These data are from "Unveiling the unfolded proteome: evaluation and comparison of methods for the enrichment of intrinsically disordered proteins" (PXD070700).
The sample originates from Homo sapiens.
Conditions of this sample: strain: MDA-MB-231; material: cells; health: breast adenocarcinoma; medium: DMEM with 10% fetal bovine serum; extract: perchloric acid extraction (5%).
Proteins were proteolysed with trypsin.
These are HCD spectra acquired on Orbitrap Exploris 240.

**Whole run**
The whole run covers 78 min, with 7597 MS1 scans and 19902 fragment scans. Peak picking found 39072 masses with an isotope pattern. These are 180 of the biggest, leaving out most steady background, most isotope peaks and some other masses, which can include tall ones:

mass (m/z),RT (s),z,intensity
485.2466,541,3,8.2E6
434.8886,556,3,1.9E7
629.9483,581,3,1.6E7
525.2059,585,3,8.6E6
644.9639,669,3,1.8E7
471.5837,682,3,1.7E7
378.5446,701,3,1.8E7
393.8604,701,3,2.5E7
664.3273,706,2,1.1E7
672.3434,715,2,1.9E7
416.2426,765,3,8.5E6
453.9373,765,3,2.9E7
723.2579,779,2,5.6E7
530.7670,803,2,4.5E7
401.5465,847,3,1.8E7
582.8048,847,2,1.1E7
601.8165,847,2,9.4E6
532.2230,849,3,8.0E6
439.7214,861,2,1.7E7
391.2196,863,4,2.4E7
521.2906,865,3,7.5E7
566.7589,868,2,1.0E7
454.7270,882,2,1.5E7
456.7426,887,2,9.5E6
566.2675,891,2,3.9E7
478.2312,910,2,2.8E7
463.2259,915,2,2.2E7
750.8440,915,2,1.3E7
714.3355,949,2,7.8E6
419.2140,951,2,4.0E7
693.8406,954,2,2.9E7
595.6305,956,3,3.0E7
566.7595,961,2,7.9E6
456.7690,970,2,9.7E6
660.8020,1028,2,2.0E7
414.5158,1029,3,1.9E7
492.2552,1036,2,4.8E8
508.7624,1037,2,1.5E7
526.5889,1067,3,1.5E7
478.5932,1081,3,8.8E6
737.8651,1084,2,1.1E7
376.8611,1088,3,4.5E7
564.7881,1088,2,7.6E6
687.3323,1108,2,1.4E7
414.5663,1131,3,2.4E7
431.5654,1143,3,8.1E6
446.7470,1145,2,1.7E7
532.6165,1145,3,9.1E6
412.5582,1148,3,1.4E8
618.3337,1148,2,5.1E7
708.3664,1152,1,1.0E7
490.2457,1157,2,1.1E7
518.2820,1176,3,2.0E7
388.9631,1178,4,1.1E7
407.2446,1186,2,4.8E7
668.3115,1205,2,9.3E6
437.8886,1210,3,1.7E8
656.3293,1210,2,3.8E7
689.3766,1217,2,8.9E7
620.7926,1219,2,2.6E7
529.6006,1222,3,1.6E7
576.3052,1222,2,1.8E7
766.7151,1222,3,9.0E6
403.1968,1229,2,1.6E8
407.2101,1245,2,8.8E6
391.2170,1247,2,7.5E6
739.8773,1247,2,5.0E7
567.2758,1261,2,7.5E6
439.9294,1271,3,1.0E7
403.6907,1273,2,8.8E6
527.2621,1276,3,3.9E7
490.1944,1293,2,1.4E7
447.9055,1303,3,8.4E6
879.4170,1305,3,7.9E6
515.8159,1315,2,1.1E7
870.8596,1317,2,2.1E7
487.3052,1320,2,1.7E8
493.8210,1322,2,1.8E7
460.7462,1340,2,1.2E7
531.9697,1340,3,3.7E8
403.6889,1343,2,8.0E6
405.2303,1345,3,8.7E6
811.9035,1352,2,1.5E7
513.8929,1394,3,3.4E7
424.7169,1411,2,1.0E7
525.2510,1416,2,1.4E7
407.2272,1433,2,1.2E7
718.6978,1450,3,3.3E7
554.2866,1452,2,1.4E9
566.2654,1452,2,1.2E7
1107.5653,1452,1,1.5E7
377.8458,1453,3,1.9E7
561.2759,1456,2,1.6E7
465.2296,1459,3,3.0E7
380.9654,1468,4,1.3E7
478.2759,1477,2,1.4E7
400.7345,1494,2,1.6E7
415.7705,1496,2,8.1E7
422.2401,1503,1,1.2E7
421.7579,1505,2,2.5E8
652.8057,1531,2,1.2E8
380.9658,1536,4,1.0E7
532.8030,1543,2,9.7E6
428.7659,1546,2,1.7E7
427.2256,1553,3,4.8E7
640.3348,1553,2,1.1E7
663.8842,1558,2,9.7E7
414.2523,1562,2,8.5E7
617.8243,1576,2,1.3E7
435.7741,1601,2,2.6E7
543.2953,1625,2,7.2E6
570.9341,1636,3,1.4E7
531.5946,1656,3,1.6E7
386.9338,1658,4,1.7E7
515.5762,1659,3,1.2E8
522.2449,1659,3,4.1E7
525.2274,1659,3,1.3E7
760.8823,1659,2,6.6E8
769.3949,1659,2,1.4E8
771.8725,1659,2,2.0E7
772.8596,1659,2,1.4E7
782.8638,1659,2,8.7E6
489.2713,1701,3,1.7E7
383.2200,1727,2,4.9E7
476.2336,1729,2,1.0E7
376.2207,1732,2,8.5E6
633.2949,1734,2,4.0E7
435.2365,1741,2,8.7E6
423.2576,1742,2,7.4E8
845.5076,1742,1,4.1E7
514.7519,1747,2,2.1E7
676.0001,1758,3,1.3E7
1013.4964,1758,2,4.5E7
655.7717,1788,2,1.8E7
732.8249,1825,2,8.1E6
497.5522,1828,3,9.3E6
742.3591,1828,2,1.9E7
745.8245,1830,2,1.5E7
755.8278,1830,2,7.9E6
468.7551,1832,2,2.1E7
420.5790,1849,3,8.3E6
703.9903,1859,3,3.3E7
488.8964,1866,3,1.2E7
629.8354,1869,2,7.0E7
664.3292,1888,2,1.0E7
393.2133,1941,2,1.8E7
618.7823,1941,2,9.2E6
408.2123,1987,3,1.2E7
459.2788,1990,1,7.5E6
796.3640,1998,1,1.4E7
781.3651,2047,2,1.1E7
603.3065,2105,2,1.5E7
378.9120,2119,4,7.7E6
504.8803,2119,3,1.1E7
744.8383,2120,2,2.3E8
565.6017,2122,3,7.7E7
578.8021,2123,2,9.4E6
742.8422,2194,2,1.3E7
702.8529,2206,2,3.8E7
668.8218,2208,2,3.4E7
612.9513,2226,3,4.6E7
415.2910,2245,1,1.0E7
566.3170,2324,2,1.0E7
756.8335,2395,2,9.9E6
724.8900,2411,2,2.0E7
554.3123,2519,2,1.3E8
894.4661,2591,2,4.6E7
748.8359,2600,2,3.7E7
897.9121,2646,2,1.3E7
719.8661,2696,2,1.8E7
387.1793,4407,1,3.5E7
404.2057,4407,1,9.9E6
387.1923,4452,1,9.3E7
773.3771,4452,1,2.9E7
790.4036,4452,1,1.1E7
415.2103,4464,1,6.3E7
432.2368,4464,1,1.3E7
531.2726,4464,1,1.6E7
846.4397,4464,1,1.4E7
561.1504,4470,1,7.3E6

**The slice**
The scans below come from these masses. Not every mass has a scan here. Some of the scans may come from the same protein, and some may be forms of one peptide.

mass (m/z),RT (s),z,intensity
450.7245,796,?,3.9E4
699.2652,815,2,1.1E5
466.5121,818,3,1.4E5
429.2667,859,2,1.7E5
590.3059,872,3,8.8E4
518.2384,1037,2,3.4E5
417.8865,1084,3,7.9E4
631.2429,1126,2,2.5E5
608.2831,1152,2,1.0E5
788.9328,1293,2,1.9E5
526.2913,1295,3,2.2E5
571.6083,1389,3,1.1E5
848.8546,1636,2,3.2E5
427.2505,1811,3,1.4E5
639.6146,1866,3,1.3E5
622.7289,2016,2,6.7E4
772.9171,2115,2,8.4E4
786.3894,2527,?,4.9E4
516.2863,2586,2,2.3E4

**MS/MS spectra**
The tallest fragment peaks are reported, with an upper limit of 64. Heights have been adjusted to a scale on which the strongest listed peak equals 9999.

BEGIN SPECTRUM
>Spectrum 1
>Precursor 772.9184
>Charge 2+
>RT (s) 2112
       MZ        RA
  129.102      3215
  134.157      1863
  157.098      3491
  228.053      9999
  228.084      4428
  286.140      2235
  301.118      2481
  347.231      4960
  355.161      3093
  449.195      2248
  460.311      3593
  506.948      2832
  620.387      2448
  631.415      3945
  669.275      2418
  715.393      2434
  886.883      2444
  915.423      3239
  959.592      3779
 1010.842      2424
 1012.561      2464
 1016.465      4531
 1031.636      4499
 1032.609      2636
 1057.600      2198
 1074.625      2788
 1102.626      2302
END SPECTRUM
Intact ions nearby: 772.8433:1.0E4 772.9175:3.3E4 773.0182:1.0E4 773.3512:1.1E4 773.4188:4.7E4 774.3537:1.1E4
Candidate peptides: {"VGENADSQIK(carb)LSIK": "strong"}
Protein: Histone H1.0 (H1-0, P07305)
Assigned peaks:
a2 129.102
b2 157.098
b3 286.140
internal GEN 301.118
y3 347.231
y4 460.311
y5 631.415
y8 959.592
y9-NH3 1057.600
y9 1074.625

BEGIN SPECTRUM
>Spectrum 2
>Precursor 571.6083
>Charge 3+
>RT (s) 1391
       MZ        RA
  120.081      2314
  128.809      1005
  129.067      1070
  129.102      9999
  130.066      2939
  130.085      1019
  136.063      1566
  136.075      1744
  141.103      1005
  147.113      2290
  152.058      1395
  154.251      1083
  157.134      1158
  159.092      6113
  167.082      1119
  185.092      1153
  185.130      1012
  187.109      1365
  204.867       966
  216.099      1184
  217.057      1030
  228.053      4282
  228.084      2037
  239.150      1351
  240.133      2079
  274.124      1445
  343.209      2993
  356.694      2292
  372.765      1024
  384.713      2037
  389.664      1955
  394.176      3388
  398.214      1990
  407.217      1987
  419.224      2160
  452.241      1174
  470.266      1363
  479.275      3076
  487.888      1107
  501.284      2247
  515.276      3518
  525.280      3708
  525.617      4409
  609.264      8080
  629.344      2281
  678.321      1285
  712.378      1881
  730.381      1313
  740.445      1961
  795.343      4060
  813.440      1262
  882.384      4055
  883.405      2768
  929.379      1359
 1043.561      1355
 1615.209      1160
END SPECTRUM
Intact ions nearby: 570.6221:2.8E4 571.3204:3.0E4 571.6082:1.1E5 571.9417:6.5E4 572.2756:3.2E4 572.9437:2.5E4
Candidate peptides: {"KC(cam)IVQTTSWSQC(cam)SK": "very strong"}
Protein: CCN family member 1 (CCN1, O00622)
Assigned peaks:
y1-H2O 129.102
y1-NH3 130.085
b2-H2O++ 136.063
y1 147.113
imm(W) 159.092
b6-H2O++ 356.694
y6-NH3++ 389.664
y3 394.176
b7-H2O++ 407.217
b4 501.284
y5 609.264
b5 629.344
b6-H2O 712.378
b6 730.381
y6 795.343
b7-H2O 813.440
y7 882.384

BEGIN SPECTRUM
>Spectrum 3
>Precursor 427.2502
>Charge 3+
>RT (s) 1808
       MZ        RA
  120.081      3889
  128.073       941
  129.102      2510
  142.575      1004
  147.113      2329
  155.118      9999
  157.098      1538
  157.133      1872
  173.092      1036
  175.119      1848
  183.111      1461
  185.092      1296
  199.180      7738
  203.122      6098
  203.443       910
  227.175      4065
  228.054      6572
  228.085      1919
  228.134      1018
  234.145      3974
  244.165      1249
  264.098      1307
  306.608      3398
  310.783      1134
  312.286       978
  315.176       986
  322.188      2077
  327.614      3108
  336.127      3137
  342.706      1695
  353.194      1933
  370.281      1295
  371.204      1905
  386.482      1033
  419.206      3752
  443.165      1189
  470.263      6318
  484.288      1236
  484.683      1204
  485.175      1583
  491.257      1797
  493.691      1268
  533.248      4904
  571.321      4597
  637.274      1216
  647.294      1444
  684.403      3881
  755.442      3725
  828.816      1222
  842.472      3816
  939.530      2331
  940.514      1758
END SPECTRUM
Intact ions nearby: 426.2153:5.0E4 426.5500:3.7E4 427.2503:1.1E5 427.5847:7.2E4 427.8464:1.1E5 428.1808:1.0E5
Candidate peptides: {"ILNPSALSLHSK": "very strong"}
Protein: Leukemia inhibitory factor (LIF, P15018)
Assigned peaks:
y1-H2O 129.102
y1 147.113
a2 199.180
b2 227.175
y2 234.145
y6++ 342.706
y3-H2O 353.194
y3 371.204
y9++ 470.263
y4 484.288
y5 571.321
y6 684.403
y7 755.442
y8 842.472
y9 939.530

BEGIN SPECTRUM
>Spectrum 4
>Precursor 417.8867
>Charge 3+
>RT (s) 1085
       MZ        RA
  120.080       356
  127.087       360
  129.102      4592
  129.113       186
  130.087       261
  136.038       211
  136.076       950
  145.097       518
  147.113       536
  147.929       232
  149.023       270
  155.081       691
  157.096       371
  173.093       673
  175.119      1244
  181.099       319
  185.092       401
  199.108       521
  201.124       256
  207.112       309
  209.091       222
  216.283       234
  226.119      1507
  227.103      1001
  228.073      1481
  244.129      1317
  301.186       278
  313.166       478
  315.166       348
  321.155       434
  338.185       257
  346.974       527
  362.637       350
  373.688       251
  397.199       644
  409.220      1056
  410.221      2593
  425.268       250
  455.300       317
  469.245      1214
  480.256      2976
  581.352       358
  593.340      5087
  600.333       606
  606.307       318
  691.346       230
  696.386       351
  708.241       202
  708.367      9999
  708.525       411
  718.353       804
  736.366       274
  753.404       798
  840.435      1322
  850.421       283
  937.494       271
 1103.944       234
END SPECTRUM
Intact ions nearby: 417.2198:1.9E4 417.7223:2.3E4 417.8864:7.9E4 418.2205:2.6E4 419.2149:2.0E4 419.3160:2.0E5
Candidate peptides: {"ATAAPSGN(deam)GVHLR": "very strong"}
Protein: NF-X1-type zinc finger protein NFXL1 (NFXL1, Q6ZNB6)
Assigned peaks:
imm(R) 129.113
a2 145.097
b2-H2O 155.081
b2 173.093
y1 175.119
b3-H2O 226.119
b3 244.129
b4 315.166
y3 425.268
y9++ 469.245
y5 581.352
y6 696.386
y7-NH3 736.366
y7 753.404
y8 840.435
y9 937.494

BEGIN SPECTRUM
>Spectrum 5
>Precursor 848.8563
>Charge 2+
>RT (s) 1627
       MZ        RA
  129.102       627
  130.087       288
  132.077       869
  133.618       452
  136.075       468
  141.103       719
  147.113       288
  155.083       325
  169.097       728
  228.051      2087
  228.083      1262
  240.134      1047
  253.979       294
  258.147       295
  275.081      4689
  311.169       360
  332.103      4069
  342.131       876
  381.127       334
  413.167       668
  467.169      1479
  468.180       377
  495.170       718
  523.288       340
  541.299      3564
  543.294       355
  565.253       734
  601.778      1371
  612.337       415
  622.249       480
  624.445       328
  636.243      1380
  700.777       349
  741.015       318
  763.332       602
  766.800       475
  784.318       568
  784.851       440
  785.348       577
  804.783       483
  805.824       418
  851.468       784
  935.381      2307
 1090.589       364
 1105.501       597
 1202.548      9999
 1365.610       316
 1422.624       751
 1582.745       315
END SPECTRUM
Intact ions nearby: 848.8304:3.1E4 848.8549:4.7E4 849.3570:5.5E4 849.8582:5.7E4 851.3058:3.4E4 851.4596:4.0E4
Candidate peptides: {"NC(cam)GYPGISPEEC(cam)ASR": "strong"}
Protein: Trefoil factor 2 (TFF2, Q03403)
Assigned peaks:
imm(Y) 136.075
internal PG 155.083
internal GIS-H2O 240.134
internal GIS 258.147
b2 275.081
b3 332.103
a4 467.169
b4 495.170
y11++ 601.778
y8 935.381
y10 1105.501
y11 1202.548
y12 1365.610
y13 1422.624

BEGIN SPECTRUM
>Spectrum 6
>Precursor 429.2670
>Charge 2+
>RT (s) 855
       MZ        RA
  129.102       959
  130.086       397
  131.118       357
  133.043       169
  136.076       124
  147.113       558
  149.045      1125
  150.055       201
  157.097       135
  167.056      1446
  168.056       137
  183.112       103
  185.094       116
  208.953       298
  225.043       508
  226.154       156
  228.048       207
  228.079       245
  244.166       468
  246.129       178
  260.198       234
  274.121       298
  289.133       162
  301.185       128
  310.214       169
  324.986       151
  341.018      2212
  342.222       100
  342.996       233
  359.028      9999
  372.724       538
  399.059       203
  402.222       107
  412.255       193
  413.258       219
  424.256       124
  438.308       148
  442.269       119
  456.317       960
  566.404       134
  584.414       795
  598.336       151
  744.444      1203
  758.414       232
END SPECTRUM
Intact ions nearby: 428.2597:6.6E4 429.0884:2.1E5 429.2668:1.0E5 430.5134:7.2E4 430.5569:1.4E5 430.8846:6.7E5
Candidate peptides: {"IC(cam)KPVLK": "very strong"}
Protein: Dickkopf-related protein 1 (DKK1, O94907)
Assigned peaks:
y1-H2O 129.102
y1-NH3 130.086
imm(C(cam)) 133.043
y1 147.113
a2 246.129
y2 260.198
b2 274.121
internal PVL 310.214
y6++ 372.724
b3 402.222
y4-H2O 438.308
y4 456.317
y5 584.414
b5 598.336
y6 744.444

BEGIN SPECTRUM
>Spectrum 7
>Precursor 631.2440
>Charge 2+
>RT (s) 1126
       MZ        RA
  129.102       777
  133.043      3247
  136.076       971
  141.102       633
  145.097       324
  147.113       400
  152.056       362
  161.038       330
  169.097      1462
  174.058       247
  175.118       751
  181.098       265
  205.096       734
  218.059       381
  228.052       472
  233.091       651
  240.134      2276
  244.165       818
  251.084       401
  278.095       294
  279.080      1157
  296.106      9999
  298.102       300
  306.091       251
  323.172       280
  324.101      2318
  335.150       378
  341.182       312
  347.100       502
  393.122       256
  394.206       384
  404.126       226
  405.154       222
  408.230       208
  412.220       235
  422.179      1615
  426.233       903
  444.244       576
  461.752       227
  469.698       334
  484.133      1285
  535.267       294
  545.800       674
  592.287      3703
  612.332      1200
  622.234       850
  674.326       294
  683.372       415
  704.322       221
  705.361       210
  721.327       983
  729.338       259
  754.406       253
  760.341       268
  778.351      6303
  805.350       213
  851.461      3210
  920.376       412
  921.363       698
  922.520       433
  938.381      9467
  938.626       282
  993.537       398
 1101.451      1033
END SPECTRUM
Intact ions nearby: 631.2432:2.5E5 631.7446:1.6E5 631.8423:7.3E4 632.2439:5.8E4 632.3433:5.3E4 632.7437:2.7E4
Candidate peptides: {"C(cam)YC(cam)GEGLSC(cam)R": "very strong"}
Protein: Dickkopf-related protein 1 (DKK1, O94907)
Assigned peaks:
a1 133.043
imm(Y) 136.076
y1 175.118
internal C(cam)G 218.059
a2 296.106
b2-H2O 306.091
b2 324.101
y2 335.150
internal C(cam)GE 347.100
internal C(cam)GEG 404.126
y3-NH3 405.154
y3 422.179
y8++ 469.698
b3 484.133
y4 535.267
y5 592.287
prec-H2O++ 622.234
y6 721.327
y7-H2O 760.341
y7 778.351
y8-H2O 920.376
y8-NH3 921.363
y8 938.381
y9 1101.451

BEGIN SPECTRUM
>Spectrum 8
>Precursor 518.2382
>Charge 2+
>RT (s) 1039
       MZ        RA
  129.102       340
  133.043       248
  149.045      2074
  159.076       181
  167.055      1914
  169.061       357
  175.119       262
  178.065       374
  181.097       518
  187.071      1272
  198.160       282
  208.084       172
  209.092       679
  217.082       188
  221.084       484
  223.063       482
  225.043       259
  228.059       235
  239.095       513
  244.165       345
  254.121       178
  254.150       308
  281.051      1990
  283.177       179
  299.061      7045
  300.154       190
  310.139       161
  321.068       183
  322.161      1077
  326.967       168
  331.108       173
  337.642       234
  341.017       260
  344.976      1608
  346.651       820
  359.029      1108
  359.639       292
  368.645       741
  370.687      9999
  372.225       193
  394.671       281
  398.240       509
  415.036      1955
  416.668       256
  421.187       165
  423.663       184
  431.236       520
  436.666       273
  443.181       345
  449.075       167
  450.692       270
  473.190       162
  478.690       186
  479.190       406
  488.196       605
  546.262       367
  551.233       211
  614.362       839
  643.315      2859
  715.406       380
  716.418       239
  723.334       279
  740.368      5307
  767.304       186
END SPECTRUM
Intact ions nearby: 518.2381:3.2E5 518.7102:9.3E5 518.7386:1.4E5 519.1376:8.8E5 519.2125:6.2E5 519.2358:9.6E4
Candidate peptides: {"C(cam)C(cam)TPQLTR": "strong"}
Protein: CCN family member 1 (CCN1, O00622)
Assigned peaks:
a1 133.043
y1 175.119
b2 321.068
y3-NH3 372.225
y5 614.362
y6 715.406

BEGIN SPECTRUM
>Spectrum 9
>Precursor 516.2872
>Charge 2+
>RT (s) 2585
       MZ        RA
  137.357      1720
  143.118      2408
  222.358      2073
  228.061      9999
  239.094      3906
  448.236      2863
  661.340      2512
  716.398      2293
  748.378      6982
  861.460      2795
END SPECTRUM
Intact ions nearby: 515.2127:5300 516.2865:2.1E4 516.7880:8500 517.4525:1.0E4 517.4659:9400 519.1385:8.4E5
Candidate peptides: {"GLLSNVLC(cam)R": "very strong"}
Protein: Leukemia inhibitory factor (LIF, P15018)
Assigned peaks:
a2 143.118
y3 448.236
y5 661.340
y6 748.378
y7 861.460

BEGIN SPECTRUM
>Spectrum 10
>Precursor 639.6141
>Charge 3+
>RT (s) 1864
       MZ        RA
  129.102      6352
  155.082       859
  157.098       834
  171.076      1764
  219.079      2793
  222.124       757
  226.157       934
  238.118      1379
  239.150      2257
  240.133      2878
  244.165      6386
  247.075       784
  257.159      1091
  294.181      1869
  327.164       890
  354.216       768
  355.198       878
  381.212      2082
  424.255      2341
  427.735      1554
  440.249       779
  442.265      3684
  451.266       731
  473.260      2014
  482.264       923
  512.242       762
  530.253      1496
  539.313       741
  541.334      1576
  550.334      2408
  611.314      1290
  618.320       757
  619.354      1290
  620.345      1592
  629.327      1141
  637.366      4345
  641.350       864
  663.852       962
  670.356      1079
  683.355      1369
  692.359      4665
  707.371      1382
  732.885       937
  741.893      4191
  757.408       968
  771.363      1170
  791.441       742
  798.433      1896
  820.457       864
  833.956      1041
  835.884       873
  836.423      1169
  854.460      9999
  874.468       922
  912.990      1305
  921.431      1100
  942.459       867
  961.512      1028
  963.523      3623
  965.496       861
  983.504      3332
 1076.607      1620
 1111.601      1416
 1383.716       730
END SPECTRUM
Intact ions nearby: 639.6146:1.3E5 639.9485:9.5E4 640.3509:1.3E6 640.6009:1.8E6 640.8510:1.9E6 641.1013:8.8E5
Candidate peptides: {"DMEGDLQELHQSNTGDK": "weak"}
Protein: Isoform D of X antigen family member 1 (XAGE1A, Q9HD64-4), if the peptide is right
Assigned peaks:
y1-H2O 129.102
a2 219.079
b2 247.075
y14++ 771.363
y15++ 835.884

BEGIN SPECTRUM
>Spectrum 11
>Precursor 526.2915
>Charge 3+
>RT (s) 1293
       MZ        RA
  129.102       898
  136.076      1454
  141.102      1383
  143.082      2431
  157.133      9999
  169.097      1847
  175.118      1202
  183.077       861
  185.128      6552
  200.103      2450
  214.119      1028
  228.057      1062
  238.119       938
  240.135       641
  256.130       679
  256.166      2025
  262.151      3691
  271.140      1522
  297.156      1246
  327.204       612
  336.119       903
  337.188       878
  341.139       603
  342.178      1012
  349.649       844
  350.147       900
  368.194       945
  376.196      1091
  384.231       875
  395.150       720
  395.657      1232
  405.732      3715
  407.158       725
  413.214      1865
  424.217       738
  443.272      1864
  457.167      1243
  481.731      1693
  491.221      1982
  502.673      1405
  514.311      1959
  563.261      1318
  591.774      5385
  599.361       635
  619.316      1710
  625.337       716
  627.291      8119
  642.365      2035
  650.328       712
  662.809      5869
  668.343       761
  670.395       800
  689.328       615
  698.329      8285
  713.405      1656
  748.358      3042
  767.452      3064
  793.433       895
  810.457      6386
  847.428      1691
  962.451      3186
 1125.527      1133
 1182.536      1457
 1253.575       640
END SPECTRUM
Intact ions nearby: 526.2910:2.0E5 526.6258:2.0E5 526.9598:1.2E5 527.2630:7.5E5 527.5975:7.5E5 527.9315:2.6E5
Candidate peptides: {"AQAAAPASVPAQAPK(carb)R": "strong"}
Protein: Large ribosomal subunit protein eL29 (RPL29, P47914)
Assigned peaks:
y1 175.118
b2-NH3 183.077
b2 200.103
internal AAA 214.119
internal PAS-H2O 238.119
internal AAP 240.135
internal PAS 256.130
b3 271.140
internal PAQ 297.156
b4 342.178
internal PAQA 368.194
y7++ 405.732
b5 413.214
y3 443.272
y4 514.311
y5-NH3 625.337
y5 642.365
b8-H2O 650.328
b8 668.343
y6 713.405
y7-NH3 793.433
y7 810.457
b10-NH3 847.428

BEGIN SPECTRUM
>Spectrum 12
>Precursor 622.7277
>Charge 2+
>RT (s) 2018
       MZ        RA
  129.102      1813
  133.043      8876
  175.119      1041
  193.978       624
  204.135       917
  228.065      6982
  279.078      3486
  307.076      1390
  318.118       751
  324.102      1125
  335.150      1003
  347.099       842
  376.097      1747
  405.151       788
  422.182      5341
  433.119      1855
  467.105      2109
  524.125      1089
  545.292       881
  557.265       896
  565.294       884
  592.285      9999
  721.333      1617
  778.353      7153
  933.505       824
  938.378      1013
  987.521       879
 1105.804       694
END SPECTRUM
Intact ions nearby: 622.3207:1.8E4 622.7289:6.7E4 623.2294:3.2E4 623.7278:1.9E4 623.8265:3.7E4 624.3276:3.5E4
Against scan 7, the neutral mass is about 17.03 Da lighter. Shared peaks include that scan's y1, y2, y3, y5, y6, y7 and y8. Shifted by that mass: scan 7's b2 to 307.076, b3 to 467.105.
Candidate peptides: {"C(pyrocam)YC(cam)GEGLSC(cam)R": "moderate"}
Protein: Dickkopf-related protein 1 (DKK1, O94907), if the peptide is right
Assigned peaks:
imm(C(cam)) 133.043
y1 175.119
a2 279.078
b2 307.076
y2-NH3 318.118
internal YC(cam) 324.102
y2 335.150
internal C(cam)GE 347.099
y3-NH3 405.151
y3 422.182
b3 467.105
b4 524.125
y5 592.285
y6 721.333
y7 778.353
y8 938.378

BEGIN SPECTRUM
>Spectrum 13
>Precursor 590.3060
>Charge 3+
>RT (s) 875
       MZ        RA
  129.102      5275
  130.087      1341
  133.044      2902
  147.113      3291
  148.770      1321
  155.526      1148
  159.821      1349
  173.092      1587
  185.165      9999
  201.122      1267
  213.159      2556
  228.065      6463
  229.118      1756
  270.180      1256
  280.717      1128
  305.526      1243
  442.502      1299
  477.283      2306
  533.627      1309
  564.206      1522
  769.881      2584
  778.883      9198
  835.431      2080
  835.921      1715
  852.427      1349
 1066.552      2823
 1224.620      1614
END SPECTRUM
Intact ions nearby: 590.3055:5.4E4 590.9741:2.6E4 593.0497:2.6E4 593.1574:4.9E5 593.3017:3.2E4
Candidate peptides: {"VLGSSTSATNSTSVSSRK": "strong"}
Protein: PCNA-associated factor (PCLAF, Q15004)
Assigned peaks:
y1-H2O 129.102
y1-NH3 130.087
y1 147.113
internal AT 173.092
a2 185.165
b2 213.159
b3 270.180
y4 477.283
y16-H2O++ 769.881
y16++ 778.883
y17++ 835.431
y10 1066.552
y12 1224.620

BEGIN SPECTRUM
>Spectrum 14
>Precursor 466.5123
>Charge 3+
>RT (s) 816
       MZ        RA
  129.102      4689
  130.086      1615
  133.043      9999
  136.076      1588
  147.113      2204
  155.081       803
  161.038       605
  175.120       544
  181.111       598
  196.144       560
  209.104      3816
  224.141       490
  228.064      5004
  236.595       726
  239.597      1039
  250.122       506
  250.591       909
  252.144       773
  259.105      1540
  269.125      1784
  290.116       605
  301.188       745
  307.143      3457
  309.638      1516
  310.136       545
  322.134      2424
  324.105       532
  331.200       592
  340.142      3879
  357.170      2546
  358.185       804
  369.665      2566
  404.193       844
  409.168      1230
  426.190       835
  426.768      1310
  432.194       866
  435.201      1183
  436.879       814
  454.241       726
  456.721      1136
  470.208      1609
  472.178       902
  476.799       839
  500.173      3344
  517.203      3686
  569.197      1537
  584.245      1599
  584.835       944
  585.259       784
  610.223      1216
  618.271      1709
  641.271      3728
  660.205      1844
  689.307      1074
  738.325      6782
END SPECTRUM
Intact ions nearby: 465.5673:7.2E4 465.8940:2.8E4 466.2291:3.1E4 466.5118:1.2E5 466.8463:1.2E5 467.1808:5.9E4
Candidate peptides: {"HAMC(cam)C(cam)PGNYC(cam)K": "very strong"}
Protein: Dickkopf-related protein 1 (DKK1, O94907)
Assigned peaks:
y1-H2O 129.102
y1-NH3 130.086
imm(C(cam)) 133.043
imm(Y) 136.076
y1 147.113
internal PG 155.081
a2 181.111
b2 209.104
b4++ 250.591
internal PGN 269.125
y2-NH3 290.116
y2 307.143
b3-H2O 322.134
b3 340.142
y6++ 369.665
y3 470.208
a4 472.178
b4 500.173
y4 584.245
y5 641.271
b5 660.205
y6 738.325

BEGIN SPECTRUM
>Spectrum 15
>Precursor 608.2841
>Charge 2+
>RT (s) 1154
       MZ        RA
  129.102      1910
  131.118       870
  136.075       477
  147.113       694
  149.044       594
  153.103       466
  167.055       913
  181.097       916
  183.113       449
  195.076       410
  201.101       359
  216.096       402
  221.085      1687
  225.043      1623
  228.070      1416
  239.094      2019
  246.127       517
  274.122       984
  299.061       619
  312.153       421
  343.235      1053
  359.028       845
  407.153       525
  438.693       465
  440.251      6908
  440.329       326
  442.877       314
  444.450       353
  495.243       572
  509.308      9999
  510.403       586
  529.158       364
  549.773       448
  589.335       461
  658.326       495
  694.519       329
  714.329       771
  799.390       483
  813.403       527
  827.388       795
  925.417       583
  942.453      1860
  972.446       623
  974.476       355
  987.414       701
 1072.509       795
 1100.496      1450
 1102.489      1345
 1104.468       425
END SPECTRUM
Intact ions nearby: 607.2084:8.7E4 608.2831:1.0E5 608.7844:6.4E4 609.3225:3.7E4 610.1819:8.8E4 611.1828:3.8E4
Candidate peptides: {"IC(cam)EVRPC(cam)GQP": "very strong"}
Protein: CCN family member 1 (CCN1, O00622)
Assigned peaks:
a2 246.127
b2 274.122
b5 658.326
y6 714.329
y7 813.403
y8-NH3 925.417
y8 942.453
b8 972.446
a9 1072.509
b9 1100.496
y9 1102.489

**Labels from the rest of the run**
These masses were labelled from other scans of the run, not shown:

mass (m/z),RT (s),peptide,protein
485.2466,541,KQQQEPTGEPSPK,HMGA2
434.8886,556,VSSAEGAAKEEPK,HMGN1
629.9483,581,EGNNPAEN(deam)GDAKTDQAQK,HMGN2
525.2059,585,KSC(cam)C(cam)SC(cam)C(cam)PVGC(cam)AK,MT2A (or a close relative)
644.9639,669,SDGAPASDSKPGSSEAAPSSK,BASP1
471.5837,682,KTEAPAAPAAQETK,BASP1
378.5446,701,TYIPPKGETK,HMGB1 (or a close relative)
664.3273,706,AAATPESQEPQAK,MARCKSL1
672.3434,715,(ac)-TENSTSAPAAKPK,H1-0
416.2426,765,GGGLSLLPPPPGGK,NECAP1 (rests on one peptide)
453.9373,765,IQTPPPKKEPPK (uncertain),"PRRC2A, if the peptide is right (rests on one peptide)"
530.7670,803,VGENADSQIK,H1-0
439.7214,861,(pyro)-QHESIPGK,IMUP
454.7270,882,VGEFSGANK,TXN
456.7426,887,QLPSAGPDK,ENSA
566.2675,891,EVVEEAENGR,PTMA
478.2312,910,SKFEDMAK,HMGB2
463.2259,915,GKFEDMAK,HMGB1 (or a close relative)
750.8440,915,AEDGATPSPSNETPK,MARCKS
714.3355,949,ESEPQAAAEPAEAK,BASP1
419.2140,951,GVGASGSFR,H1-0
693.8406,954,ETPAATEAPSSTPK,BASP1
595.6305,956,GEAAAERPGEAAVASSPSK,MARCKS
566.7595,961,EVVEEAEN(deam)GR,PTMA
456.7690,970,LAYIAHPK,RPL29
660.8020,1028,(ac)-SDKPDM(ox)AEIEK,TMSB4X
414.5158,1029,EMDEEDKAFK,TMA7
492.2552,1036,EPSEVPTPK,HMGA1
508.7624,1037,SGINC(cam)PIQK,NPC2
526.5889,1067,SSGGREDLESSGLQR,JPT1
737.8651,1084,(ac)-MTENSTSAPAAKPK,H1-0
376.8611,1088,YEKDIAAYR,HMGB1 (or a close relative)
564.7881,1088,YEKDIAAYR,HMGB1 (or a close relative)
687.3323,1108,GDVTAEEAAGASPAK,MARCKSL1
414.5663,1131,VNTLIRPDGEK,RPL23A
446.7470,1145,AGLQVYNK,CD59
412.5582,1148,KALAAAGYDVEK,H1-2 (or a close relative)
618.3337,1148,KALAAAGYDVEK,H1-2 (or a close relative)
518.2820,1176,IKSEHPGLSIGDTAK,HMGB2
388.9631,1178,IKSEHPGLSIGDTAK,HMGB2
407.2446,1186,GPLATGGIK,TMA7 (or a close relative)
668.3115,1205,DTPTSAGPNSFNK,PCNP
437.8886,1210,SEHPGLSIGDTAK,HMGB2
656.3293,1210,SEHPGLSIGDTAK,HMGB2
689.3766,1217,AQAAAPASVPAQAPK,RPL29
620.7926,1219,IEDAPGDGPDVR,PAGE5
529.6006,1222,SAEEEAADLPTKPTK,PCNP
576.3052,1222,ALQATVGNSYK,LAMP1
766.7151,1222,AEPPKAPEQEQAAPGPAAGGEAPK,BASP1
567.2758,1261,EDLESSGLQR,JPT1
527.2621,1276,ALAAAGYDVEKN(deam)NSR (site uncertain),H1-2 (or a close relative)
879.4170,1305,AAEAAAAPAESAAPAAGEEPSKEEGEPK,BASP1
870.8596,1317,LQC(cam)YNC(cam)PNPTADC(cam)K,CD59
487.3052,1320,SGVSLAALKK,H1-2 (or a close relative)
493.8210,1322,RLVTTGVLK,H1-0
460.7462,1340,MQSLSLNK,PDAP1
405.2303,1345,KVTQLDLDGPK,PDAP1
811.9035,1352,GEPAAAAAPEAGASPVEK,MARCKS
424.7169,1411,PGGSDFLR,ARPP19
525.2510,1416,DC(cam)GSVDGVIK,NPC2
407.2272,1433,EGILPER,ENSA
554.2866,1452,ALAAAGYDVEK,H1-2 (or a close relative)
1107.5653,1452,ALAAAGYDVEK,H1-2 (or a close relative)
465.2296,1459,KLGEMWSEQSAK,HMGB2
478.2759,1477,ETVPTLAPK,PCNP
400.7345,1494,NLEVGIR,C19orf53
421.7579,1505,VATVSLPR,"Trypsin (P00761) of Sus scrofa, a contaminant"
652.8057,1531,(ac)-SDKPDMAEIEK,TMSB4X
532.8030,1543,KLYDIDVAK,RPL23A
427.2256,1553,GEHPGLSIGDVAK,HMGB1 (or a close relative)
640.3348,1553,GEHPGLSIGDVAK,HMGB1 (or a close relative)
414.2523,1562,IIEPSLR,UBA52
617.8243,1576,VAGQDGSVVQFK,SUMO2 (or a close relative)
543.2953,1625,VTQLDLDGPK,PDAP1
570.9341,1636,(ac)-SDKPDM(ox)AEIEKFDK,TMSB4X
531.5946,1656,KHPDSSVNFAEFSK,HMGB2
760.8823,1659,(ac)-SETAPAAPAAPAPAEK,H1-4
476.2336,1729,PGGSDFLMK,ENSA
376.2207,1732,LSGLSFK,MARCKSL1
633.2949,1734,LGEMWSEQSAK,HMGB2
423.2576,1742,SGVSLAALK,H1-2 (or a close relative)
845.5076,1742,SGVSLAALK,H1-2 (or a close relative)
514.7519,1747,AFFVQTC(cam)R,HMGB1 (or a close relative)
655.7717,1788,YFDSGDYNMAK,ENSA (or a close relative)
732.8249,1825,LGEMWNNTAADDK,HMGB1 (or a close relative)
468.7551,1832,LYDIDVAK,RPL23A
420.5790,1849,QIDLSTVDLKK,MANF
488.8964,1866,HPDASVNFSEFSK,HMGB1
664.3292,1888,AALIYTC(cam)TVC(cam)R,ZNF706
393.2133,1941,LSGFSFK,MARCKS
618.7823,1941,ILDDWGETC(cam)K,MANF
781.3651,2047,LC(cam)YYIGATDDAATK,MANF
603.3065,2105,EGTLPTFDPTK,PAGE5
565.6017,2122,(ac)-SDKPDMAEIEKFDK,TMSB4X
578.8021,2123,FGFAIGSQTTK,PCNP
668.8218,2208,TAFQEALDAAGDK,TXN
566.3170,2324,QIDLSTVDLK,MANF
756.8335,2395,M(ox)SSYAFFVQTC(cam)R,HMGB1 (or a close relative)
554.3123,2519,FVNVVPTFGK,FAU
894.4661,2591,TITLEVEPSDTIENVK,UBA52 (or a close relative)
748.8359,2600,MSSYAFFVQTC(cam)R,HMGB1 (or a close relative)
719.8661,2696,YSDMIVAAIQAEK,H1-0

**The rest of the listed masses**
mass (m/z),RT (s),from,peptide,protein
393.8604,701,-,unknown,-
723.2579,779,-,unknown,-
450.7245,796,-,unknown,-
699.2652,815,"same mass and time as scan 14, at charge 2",HAMC(cam)C(cam)PGNYC(cam)K,DKK1
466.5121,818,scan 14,HAMC(cam)C(cam)PGNYC(cam)K,DKK1
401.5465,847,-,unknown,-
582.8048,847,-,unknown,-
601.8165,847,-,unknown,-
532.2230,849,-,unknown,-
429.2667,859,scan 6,IC(cam)KPVLK,DKK1
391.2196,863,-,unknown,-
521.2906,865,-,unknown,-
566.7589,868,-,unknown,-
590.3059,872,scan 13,VLGSSTSATNSTSVSSRK,PCLAF
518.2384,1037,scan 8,C(cam)C(cam)TPQLTR,CCN1
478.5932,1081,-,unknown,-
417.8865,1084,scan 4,ATAAPSGN(deam)GVHLR,NFXL1
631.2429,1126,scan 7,C(cam)YC(cam)GEGLSC(cam)R,DKK1
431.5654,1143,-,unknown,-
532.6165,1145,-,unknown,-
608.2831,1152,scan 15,IC(cam)EVRPC(cam)GQP,CCN1
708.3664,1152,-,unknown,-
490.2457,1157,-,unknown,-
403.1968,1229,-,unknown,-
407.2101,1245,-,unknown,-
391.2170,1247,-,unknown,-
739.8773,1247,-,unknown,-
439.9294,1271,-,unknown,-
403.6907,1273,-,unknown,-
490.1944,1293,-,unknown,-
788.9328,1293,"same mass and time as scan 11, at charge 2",AQAAAPASVPAQAPK(carb)R,RPL29
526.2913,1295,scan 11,AQAAAPASVPAQAPK(carb)R,RPL29
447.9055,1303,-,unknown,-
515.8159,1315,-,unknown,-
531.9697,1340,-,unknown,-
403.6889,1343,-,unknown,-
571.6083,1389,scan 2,KC(cam)IVQTTSWSQC(cam)SK,CCN1
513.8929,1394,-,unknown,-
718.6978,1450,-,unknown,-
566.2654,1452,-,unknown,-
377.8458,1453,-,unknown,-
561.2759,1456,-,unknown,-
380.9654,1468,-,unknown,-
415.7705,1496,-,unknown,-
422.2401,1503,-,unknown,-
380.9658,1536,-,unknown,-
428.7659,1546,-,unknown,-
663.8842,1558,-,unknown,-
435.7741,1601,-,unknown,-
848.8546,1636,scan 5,NC(cam)GYPGISPEEC(cam)ASR,TFF2
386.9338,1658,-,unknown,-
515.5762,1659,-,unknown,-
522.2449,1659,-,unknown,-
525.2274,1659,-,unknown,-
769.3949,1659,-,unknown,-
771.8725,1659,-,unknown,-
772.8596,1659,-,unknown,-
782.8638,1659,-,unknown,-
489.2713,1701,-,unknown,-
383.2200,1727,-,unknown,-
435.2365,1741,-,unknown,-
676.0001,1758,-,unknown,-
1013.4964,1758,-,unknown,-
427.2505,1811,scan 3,ILNPSALSLHSK,LIF
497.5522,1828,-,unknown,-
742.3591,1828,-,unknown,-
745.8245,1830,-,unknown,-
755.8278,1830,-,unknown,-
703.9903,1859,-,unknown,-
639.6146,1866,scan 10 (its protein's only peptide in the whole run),DMEGDLQELHQSNTGDK (uncertain),"XAGE1A, if the peptide is right (rests on one peptide)"
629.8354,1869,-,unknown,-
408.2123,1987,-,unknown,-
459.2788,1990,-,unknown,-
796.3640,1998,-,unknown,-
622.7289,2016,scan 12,C(pyrocam)YC(cam)GEGLSC(cam)R (uncertain),"DKK1, if the peptide is right"
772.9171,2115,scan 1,VGENADSQIK(carb)LSIK,H1-0
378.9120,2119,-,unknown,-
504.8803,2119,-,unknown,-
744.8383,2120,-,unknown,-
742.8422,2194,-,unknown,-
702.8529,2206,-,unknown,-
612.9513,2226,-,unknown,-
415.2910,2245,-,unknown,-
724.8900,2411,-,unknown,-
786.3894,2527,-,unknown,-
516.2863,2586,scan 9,GLLSNVLC(cam)R,LIF
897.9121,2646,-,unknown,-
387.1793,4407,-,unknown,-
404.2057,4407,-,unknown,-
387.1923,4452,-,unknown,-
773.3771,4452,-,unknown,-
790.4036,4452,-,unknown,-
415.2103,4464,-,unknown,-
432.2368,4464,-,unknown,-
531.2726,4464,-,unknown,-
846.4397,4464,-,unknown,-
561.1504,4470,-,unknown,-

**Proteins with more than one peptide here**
- Scans 2, 8 and 15: 3 peptides of CCN family member 1 (CCN1, O00622). These scans cover residues 228-241, 266-275 and 322-329 of its 381 residues.
- Scans 3 and 9: 2 peptides of Leukemia inhibitory factor (LIF, P15018). These scans cover residues 125-136 and 146-154 of its 202 residues.
- Scans 6, 7 and 14: 3 peptides of Dickkopf-related protein 1 (DKK1, O94907). These scans cover residues 124-134, 209-215 and 237-246 of its 266 residues. Scan 12 may belong here too.